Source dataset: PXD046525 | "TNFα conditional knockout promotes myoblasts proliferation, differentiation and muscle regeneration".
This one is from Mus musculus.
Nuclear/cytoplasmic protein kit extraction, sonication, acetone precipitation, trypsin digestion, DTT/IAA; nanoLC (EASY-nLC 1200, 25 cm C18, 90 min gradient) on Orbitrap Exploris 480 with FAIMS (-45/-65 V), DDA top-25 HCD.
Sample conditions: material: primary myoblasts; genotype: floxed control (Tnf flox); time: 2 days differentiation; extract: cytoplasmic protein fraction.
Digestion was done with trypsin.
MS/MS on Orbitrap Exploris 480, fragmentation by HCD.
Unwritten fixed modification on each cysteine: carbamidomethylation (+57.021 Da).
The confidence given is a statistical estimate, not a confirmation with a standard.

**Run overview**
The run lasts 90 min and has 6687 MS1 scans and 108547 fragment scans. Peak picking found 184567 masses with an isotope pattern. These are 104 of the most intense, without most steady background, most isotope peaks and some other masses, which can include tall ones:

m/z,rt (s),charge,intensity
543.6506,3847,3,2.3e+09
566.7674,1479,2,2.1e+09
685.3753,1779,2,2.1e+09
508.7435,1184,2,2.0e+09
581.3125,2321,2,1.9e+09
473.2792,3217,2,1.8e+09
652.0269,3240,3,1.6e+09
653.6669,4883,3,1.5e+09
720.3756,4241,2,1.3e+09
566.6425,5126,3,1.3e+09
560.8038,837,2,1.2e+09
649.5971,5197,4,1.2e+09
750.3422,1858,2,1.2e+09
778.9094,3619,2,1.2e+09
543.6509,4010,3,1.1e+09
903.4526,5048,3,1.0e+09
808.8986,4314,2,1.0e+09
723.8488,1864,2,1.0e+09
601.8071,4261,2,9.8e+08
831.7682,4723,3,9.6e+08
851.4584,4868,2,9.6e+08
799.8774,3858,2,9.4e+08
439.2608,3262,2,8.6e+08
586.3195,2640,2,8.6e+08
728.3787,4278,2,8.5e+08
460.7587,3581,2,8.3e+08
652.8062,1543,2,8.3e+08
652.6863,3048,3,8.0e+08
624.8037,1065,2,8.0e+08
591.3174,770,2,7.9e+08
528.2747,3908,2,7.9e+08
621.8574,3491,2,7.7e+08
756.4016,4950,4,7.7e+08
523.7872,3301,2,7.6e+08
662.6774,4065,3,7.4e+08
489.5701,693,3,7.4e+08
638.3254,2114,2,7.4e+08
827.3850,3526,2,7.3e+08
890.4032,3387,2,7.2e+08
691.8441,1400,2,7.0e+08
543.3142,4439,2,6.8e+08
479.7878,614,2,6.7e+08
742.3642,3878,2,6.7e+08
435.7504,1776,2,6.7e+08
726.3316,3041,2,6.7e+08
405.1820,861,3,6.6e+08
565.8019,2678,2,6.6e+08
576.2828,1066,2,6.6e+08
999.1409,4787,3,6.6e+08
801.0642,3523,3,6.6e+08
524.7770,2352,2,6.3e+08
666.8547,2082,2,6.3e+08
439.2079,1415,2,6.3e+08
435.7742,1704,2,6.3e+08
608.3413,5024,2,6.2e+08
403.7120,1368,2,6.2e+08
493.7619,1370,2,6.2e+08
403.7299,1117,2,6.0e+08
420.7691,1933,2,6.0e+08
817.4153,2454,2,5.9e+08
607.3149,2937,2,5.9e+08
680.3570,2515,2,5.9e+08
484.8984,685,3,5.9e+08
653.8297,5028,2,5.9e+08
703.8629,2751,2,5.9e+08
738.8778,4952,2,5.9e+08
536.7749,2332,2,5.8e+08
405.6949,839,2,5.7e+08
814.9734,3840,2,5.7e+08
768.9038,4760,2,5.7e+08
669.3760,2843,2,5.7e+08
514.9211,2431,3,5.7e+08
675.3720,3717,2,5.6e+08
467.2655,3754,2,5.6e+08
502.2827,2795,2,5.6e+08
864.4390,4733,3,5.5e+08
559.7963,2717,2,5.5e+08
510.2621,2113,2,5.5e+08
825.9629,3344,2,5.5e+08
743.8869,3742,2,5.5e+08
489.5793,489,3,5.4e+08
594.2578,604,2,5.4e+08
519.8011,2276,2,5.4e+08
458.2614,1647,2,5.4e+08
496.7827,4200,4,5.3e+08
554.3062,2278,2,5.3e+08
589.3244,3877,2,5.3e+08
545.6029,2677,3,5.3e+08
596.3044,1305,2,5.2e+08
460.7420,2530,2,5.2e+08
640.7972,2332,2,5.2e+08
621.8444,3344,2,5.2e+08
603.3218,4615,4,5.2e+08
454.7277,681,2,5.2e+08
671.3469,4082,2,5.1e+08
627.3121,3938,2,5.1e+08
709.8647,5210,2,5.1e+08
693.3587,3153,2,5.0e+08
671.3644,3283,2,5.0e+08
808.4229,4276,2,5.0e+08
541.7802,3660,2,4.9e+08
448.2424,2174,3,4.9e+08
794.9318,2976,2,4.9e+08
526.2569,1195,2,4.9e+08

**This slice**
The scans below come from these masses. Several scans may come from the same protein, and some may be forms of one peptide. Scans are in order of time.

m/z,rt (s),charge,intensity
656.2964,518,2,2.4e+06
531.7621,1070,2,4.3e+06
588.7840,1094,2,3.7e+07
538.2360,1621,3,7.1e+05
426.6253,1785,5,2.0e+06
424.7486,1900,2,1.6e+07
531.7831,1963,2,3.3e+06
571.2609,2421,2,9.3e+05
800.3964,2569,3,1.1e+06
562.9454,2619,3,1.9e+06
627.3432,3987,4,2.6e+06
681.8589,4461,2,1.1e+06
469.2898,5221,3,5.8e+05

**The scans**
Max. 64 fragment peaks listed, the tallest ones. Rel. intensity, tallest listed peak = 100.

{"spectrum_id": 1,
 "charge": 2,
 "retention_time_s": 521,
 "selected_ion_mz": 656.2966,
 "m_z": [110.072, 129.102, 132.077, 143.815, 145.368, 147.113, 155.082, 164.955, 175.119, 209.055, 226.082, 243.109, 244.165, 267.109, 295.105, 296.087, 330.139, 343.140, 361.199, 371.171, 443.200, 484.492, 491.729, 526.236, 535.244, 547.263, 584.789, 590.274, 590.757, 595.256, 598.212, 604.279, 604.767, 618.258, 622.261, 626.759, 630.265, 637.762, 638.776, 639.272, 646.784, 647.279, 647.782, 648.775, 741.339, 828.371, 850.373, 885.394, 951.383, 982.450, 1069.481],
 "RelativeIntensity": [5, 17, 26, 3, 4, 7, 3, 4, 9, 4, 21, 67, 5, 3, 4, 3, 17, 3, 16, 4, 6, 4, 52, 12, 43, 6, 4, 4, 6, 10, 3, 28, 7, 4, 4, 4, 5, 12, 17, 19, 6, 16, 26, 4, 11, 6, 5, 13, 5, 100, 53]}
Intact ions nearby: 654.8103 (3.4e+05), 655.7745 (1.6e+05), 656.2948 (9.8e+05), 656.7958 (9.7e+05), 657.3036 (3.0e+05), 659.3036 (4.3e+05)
What each peak is: 175.119: y1+, 361.199: y2+, 547.263: y4+, 604.279: y5+, 741.339: y6+, 371.171: y6++, 828.371: y7+, 885.394: y8+, 443.200: y8++, 982.450: y9+, 491.729: y9++, 1069.481: y10+, 535.244: y10++, 243.109: b2+, 330.139: b3+, 951.383: b10+, 526.236: y10-H2O++, 590.274: y11-H2O++, 590.757: y11-NH3++, 226.082: b2-NH3+, 647.279: p-H2O++, 647.782: p-NH3++, 155.082: int PG, 110.072: imm H
Assignment: NQSPGSHGGEWR (confidence 99%)
Protein: Starch-binding domain-containing protein 1 (Stbd1, Q8C7E7)

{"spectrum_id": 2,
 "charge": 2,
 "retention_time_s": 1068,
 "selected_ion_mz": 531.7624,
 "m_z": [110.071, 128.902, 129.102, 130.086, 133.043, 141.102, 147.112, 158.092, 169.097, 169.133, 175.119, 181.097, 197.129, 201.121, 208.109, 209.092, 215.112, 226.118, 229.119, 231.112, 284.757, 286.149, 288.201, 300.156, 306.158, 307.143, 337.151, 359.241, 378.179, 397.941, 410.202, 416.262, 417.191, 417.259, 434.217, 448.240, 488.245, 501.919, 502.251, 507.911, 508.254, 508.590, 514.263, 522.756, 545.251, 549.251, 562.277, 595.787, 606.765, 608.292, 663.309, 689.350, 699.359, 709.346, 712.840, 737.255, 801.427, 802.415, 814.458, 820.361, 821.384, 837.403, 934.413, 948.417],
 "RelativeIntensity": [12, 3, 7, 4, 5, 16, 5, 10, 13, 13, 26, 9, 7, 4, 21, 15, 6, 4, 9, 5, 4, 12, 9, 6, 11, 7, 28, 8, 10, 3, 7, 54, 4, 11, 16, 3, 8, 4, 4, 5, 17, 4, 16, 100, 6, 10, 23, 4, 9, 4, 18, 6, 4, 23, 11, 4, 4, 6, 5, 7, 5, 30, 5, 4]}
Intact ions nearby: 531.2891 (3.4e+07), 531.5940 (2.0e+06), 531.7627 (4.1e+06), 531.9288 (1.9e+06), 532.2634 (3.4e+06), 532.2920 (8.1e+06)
What each peak is: 175.119: y1+, 306.158: y2+, 434.217: y3+, 562.277: y4+, 709.346: y5+, 837.403: y6+, 226.118: b2+, 158.092: y1-NH3+, 417.191: y3-NH3+, 545.251: y4-NH3+, 208.109: b2-H2O+, 209.092: b2-NH3+, 337.151: b3-NH3+, 522.756: p-H2O++
Assignment: QPQFQQMR (confidence 99%)
Protein: UV excision repair protein RAD23 homolog B (Rad23b, P54728)

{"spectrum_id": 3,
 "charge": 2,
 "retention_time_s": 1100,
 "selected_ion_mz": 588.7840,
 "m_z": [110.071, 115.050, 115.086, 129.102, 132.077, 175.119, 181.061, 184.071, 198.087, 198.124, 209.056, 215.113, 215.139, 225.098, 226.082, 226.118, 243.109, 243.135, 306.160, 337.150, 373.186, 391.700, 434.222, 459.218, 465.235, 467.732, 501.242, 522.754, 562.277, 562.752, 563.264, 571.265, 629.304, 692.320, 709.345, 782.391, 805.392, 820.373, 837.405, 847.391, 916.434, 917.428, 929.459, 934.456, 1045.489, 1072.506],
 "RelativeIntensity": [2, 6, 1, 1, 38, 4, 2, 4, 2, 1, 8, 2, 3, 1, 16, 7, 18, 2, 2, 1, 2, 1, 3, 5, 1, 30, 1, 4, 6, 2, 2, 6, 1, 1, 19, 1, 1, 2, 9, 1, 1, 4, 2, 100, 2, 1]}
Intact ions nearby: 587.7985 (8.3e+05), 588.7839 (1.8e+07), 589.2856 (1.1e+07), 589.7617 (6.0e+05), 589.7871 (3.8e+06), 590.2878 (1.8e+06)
Compared with scan 2, the neutral mass is about 114.04 Da heavier. Recurring here: scan 2's y1+, y2+, y3+, y4+, y5+ and y6+.
What each peak is: 175.119: y1+, 306.160: y2+, 434.222: y3+, 562.277: y4+, 709.345: y5+, 837.405: y6+, 934.456: y7+, 467.732: y7++, 243.109: b2+, 692.320: y5-NH3+, 820.373: y6-NH3+, 917.428: y7-NH3+, 459.218: y7-NH3++, 1045.489: y8-NH3+, 225.098: b2-H2O+, 226.082: b2-NH3+, 215.113: a2+, 198.124: int QP-CO, 226.118: int QP, 373.186: int PQF, 501.242: int QPQF, 629.304: int PQFQQ
Assignment: NQPQFQQMR (confidence 99%)
Protein: UV excision repair protein RAD23 homolog B (Rad23b, P54728)

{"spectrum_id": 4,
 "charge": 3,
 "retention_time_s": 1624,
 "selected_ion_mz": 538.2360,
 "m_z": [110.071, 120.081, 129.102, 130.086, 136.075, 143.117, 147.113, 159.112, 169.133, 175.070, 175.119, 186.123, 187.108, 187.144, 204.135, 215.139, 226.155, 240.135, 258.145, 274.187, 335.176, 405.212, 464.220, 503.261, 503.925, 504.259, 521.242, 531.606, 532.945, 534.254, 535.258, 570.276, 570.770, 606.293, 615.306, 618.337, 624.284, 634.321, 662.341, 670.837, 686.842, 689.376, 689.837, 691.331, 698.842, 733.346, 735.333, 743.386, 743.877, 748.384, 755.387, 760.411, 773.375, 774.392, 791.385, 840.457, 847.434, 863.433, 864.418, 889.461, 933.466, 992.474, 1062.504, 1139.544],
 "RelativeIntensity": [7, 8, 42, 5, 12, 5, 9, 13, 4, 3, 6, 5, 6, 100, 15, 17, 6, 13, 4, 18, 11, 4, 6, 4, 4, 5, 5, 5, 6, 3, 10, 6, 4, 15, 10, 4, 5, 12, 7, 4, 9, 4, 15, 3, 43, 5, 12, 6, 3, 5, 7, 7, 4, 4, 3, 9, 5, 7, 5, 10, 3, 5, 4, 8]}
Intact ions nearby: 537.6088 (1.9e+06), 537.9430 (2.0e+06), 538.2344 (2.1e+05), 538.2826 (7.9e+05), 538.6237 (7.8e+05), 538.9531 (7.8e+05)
What each peak is: 175.119: y1+, 733.346: y7+, 624.284: y11++, 175.070: a2+, 110.071: imm H, 120.081: imm F, 136.075: imm Y
Assignment: DSYFETHSVEDAGR (confidence 60%)
Protein: Tetratricopeptide repeat protein 5 (Ttc5, Q99LG4), if the peptide is right
Looks chimeric with: TIEKFEKEAAEMGK [z=3] - 147.113: y1+, 204.135: y2+, 215.139: b2+, 335.176: y3+, 464.220: y4+, 535.258: y5+, 606.293: y6+, 735.333: y7+, 748.384: b6+, 863.433: y8+, 992.474: y9+, 1139.544: y10+

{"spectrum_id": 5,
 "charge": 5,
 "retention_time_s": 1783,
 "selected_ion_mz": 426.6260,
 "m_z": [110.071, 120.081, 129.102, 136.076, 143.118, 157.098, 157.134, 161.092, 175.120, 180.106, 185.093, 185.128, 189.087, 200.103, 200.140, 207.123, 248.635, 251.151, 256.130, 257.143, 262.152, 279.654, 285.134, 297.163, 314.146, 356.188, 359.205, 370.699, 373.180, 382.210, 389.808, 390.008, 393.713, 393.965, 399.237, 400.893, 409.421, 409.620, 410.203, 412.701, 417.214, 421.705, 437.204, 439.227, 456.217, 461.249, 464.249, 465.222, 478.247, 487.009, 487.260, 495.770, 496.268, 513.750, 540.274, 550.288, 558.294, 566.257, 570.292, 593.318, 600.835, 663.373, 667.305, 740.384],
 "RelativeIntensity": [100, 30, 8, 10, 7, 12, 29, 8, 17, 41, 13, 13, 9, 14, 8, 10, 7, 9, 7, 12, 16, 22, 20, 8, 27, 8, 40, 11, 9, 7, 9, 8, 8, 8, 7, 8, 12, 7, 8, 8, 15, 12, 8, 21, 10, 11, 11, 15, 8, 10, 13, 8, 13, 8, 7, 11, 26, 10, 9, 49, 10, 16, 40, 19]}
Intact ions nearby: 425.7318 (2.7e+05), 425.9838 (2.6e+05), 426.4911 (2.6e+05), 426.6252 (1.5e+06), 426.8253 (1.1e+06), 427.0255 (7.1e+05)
What each peak is: 175.120: y1+, 262.152: y2+, 359.205: y3+, 180.106: y3++, 496.268: y4+, 248.635: y4++, 593.318: y5+, 297.163: y5++, 740.384: y6+, 370.699: y6++, 439.227: y7++, 495.770: y8++, 600.835: y10++, 400.893: y10+++, 389.808: y16^5, 185.093: b2+, 421.705: b7++, 465.222: b8++, 513.750: b9++, 570.292: b10++, 478.247: y4-H2O+, 487.260: y8-NH3++, 540.274: b5-H2O+, 412.701: b7-H2O++, 456.217: b8-H2O++, 157.098: a2+, 251.151: int IH, 257.143: int HF-CO, 285.134: int HF, 110.071: imm H, 120.081: imm F, 390.008: y16^5 13C
Assignment: SPHVHHFSPIIHFPHPSR (confidence 99%)
Protein: Torsin-2A (Tor2a, Q8R1J9)

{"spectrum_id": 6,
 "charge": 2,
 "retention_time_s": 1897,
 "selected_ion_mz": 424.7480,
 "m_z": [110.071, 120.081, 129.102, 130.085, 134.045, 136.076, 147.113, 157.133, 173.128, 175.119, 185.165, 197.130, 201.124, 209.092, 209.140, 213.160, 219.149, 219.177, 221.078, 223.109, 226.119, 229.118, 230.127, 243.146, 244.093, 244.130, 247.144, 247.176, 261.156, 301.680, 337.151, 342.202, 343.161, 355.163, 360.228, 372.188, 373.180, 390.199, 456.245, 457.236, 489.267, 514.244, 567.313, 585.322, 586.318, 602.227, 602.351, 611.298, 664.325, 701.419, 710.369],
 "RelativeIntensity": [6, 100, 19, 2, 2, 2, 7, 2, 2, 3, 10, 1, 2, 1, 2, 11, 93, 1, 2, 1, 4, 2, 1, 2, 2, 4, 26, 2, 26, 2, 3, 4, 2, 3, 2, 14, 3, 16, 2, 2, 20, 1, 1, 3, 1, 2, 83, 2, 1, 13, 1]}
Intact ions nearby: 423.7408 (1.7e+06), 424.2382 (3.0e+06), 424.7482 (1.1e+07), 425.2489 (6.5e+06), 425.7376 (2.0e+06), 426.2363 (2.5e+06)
What each peak is: 147.113: y1+, 261.156: y2+, 390.199: y3+, 489.267: y4+, 602.351: y5+, 301.680: y5++, 701.419: y6+, 247.144: b2+, 360.228: b3+, 129.102: y1-H2O+, 130.085: y1-NH3+, 243.146: y2-H2O+, 244.130: y2-NH3+, 372.188: y3-H2O+, 585.322: y5-NH3+, 219.149: a2+, 185.165: int VL-CO, 201.124: int VE-CO, 213.160: int VL, 229.118: int VE, 244.093: int EN, 342.202: int LVE, 343.161: int VEN, 456.245: int LVEN, 120.081: imm F
Assignment: FVLVENK (confidence 99%)
Protein: Starch-binding domain-containing protein 1 (Stbd1, Q8C7E7)

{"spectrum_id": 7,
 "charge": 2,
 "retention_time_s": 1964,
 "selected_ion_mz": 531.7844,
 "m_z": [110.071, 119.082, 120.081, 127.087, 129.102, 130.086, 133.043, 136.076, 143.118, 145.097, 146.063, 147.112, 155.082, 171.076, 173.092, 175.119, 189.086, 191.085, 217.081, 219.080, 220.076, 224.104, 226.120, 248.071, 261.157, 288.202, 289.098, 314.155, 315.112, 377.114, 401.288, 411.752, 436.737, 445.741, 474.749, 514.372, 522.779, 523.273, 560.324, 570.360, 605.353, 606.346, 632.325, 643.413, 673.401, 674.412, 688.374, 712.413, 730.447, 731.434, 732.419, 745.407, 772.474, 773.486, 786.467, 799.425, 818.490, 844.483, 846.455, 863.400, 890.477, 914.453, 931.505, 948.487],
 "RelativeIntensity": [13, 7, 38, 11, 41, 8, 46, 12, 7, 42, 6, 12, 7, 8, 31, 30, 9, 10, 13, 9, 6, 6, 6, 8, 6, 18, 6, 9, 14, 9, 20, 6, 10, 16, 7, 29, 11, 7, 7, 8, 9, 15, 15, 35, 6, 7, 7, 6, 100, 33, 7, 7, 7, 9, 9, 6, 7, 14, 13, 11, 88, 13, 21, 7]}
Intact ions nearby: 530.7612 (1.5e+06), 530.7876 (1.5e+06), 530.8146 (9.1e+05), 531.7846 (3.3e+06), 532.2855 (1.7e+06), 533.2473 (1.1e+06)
What each peak is: 175.119: y1+, 288.202: y2+, 401.288: y3+, 514.372: y4+, 643.413: y5+, 730.447: y6+, 890.477: y7+, 445.741: y7++, 173.092: b2+, 436.737: y7-H2O++, 155.082: b2-H2O+, 315.112: b3-H2O+, 145.097: a2+, 522.779: p-H2O++, 523.273: p-NH3++, 189.086: int SE-CO, 217.081: int SE, 220.076: int CS-CO, 248.071: int CS, 377.114: int CSE, 133.043: imm C(cam)
Assignment: ATCSEIILR (confidence 99%)
Protein: GPI alpha-1,4-mannosyltransferase I, stabilizing subunit (Pigx, Q99LV7)

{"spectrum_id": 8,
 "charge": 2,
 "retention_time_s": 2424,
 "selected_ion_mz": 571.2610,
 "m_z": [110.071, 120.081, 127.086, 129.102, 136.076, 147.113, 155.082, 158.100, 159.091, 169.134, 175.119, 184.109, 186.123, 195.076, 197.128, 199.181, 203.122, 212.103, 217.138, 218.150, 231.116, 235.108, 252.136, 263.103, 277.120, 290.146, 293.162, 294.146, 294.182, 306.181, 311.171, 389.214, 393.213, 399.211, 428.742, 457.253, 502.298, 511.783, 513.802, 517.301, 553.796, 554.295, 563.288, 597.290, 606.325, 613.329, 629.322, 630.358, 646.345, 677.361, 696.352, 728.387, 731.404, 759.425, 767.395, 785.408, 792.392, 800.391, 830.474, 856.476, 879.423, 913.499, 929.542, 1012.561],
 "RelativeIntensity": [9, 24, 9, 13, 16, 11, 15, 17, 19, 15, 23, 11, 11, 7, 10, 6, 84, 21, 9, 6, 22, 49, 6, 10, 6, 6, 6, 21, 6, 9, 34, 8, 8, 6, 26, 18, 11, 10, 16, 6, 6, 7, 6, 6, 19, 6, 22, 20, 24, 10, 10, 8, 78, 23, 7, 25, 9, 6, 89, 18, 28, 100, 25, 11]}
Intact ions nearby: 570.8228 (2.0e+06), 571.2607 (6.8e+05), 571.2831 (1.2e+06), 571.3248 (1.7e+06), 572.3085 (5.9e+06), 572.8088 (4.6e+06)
What each peak is: 147.113: y1+, 606.325: y6+, 677.361: y7+, 792.392: y8+, 879.423: y9+, 263.103: b2+, 129.102: y1-H2O+, 186.123: y2-H2O+, 235.108: a2+, 120.081: imm F
Assignment: DFSDAPFSAGK (confidence 85%)
Protein: GPI alpha-1,4-mannosyltransferase I, stabilizing subunit (Pigx, Q99LV7)

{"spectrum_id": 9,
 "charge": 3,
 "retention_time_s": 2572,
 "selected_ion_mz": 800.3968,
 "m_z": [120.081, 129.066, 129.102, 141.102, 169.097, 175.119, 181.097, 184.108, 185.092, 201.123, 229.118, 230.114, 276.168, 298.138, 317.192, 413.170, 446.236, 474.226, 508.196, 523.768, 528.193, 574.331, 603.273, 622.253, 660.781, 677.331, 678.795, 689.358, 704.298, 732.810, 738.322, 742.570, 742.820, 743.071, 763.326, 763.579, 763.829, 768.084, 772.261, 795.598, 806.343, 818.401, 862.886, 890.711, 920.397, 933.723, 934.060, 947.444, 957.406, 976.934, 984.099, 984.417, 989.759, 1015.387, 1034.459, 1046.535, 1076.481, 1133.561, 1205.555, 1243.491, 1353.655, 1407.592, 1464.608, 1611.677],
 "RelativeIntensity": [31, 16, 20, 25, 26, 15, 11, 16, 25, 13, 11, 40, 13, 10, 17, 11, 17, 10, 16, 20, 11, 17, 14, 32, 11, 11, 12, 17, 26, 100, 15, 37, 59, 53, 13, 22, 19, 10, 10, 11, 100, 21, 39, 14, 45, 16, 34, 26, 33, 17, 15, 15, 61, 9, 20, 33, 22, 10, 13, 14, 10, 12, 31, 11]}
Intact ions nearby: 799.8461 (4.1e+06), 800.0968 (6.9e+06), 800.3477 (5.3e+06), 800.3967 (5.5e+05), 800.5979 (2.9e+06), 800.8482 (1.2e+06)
What each peak is: 175.119: y1+, 276.168: y2+, 1046.535: y9+, 523.768: y9++, 1133.561: y10+, 1353.655: b13+, 677.331: b13++
Assignment: RPKPWEDAGSAASPCTIALDTR (confidence 60%)
Protein: Peroxisomal biogenesis factor 39 (Pex39, Q9D727), if the peptide is right
Looks chimeric with: GATPAEDDEDKDIDLFGSDEEEEDKEAAR [z=4] - 129.066: b2+, 230.114: b3+, 317.192: y3+, 446.236: y4+, 574.331: y5+, 689.358: y6+, 818.401: y7+, 947.444: y8+, 1076.481: y9+, 1407.592: y12+, 1464.608: y13+, 1611.677: y14+

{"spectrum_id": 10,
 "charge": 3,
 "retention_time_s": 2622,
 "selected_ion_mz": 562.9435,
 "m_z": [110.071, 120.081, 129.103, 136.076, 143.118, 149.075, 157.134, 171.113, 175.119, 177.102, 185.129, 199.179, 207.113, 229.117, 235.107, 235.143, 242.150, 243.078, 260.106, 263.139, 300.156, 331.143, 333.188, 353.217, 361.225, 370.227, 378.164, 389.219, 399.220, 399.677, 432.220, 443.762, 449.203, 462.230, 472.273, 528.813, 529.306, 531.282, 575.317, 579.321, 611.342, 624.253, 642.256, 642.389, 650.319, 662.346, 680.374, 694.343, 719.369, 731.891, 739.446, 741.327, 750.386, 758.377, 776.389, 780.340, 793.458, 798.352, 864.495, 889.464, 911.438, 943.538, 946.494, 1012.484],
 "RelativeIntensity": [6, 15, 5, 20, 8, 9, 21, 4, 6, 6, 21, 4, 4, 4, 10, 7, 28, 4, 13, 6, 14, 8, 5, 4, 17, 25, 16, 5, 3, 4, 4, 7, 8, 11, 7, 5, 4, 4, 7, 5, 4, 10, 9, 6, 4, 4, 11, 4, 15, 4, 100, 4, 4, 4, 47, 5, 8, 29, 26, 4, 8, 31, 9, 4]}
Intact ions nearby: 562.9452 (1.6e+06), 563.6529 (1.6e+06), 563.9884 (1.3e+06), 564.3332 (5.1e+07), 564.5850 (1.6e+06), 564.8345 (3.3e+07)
What each peak is: 175.119: y1+, 333.188: y3+, 462.230: y4+, 575.317: y5+, 662.346: y6+, 719.369: y7+, 776.389: y8+, 889.464: y9+, 946.494: y10+, 642.256: b6+, 741.327: b7+, 798.352: b8+, 399.677: b8++, 911.438: b9+, 758.377: y8-H2O+, 624.253: b6-H2O+, 780.340: b8-H2O+, 110.071: imm H
Assignment: HSSWGSVGLGGSLEASR (confidence 99%)
Protein: Starch-binding domain-containing protein 1 (Stbd1, Q8C7E7)
Looks chimeric with: MQALTYLQR [z=2] - 260.106: b2+, 331.143: b3+, 579.321: y4+, 680.374: y5+, 793.458: y6+, 864.495: y7+

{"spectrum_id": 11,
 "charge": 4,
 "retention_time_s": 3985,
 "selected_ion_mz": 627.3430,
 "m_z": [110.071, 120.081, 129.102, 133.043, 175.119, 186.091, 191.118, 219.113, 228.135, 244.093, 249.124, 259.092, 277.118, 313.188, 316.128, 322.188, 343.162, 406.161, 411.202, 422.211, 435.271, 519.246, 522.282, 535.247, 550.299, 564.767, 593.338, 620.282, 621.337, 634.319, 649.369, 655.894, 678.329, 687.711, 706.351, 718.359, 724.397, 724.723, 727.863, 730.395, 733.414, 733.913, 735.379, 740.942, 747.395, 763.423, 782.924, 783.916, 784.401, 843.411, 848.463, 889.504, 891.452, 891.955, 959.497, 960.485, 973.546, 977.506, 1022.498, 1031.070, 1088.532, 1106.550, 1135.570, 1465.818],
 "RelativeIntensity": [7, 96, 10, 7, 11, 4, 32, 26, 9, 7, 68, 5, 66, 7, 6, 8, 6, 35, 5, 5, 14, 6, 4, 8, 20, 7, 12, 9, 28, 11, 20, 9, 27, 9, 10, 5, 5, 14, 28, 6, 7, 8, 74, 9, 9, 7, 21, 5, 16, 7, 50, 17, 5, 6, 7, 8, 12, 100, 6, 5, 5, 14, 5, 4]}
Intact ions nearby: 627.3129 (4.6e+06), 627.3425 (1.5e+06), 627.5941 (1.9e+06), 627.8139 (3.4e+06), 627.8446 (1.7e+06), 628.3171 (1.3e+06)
What each peak is: 706.351: y7+, 843.411: y8+, 422.211: y8++, 1465.818: y14+, 733.414: y14++, 889.504: y17++, 593.338: y17+++, 973.546: y19++, 649.369: y19+++, 1031.070: y20++, 687.711: y20+++, 730.395: y21+++, 763.423: y22+++, 219.113: b2+, 129.102: y1-H2O+, 191.118: a2+, 313.188: int PSK, 343.162: int VQD, 110.071: imm H, 120.081: imm F, 733.913: y14++ 13C
Assignment: AFVQDPAPSKPLVLSLHGWTGTGK (confidence 90%)
Protein: Torsin-2A (Tor2a, Q8R1J9)
Looks chimeric with: FEELNADLFR [z=2] - 175.119: y1+, 277.118: b2+, 322.188: y2+, 406.161: b3+, 435.271: y3+, 519.246: b4+, 550.299: y4+, 621.337: y5+, 735.379: y6+, 848.463: y7+, 977.506: y8+, 1106.550: y9+

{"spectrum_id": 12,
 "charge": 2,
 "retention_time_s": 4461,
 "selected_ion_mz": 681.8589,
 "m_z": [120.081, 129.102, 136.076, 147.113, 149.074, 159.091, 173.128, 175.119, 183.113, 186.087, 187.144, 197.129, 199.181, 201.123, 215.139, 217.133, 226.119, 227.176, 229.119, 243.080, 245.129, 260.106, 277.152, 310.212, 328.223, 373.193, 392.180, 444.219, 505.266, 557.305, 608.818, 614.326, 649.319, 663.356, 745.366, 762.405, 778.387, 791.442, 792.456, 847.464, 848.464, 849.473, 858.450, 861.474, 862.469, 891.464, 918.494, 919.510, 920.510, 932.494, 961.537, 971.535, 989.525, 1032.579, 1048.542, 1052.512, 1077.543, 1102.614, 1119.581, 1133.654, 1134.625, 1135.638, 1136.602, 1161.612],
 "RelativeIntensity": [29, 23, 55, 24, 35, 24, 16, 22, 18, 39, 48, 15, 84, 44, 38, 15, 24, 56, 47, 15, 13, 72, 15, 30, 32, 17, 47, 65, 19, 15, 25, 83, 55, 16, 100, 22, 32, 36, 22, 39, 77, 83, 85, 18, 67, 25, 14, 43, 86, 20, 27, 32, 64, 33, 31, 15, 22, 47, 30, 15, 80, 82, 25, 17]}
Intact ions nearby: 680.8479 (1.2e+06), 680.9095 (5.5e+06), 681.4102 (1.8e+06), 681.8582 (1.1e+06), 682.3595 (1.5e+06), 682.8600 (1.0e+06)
What each peak is: 175.119: y1+, 444.219: y4+, 557.305: y5+, 614.326: y6+, 745.366: y7+, 858.450: y8+, 971.535: y9+, 229.119: b2+, 392.180: b3+, 505.266: b4+, 201.123: a2+, 136.076: imm Y
Assignment: VEYLLMGIPGDR (confidence 99%)
Protein: UV excision repair protein RAD23 homolog B (Rad23b, P54728)

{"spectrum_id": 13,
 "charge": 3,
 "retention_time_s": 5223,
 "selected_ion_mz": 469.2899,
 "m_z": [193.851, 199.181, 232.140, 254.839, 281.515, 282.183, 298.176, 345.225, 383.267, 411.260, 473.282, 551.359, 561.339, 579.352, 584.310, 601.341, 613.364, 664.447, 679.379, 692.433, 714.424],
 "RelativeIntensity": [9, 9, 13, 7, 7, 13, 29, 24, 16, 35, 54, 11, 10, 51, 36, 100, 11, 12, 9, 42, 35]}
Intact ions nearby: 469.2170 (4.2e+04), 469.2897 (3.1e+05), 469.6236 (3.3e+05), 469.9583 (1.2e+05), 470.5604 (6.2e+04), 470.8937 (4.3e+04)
What each peak is: 232.140: y2+, 345.225: y3+, 473.282: y4+, 601.341: y5+, 714.424: y6+, 298.176: b3+, 411.260: b4+, 579.352: b6+, 692.433: b7+, 584.310: y5-NH3+, 561.339: b6-H2O+, 383.267: a4+, 282.183: int LPA
Assignment: PSLLPALLQQIGR (confidence 99%)
Protein: UV excision repair protein RAD23 homolog B (Rad23b, P54728)

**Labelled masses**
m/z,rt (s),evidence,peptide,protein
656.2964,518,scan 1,NQSPGSHGGEWR,Stbd1
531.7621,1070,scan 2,QPQFQQMR,Rad23b
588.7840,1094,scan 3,NQPQFQQMR,Rad23b
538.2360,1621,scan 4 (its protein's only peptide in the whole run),DSYFETHSVEDAGR (uncertain),"Ttc5, if the peptide is right (rests on one peptide)"
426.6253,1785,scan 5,SPHVHHFSPIIHFPHPSR,Tor2a
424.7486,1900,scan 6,FVLVENK,Stbd1
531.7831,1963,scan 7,ATCSEIILR,Pigx
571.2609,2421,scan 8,DFSDAPFSAGK,Pigx
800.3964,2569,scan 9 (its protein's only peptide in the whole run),RPKPWEDAGSAASPCTIALDTR (uncertain),"Pex39, if the peptide is right (rests on one peptide)"
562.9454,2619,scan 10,HSSWGSVGLGGSLEASR,Stbd1
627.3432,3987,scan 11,AFVQDPAPSKPLVLSLHGWTGTGK,Tor2a
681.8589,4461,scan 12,VEYLLMGIPGDR,Rad23b
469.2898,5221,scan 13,PSLLPALLQQIGR,Rad23b

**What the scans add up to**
- Scans 1, 6 and 10: 3 peptides of Starch-binding domain-containing protein 1 (Stbd1, Q8C7E7). These scans cover residues 135-146, 194-210 and 303-309 of its 338 residues.
- Scans 2, 3, 12 and 13: 4 peptides of UV excision repair protein RAD23 homolog B (Rad23b, P54728). These scans cover residues 222-233, 281-289 and 296-308 of its 416 residues.
- Scans 5 and 11: 2 peptides of Torsin-2A (Tor2a, Q8R1J9). These scans cover residues 76-99 and 117-134 of its 321 residues.
- Scans 7 and 8: 2 peptides of GPI alpha-1,4-mannosyltransferase I, stabilizing subunit (Pigx, Q99LV7). These scans cover residues 23-33 and 37-45 of its 254 residues.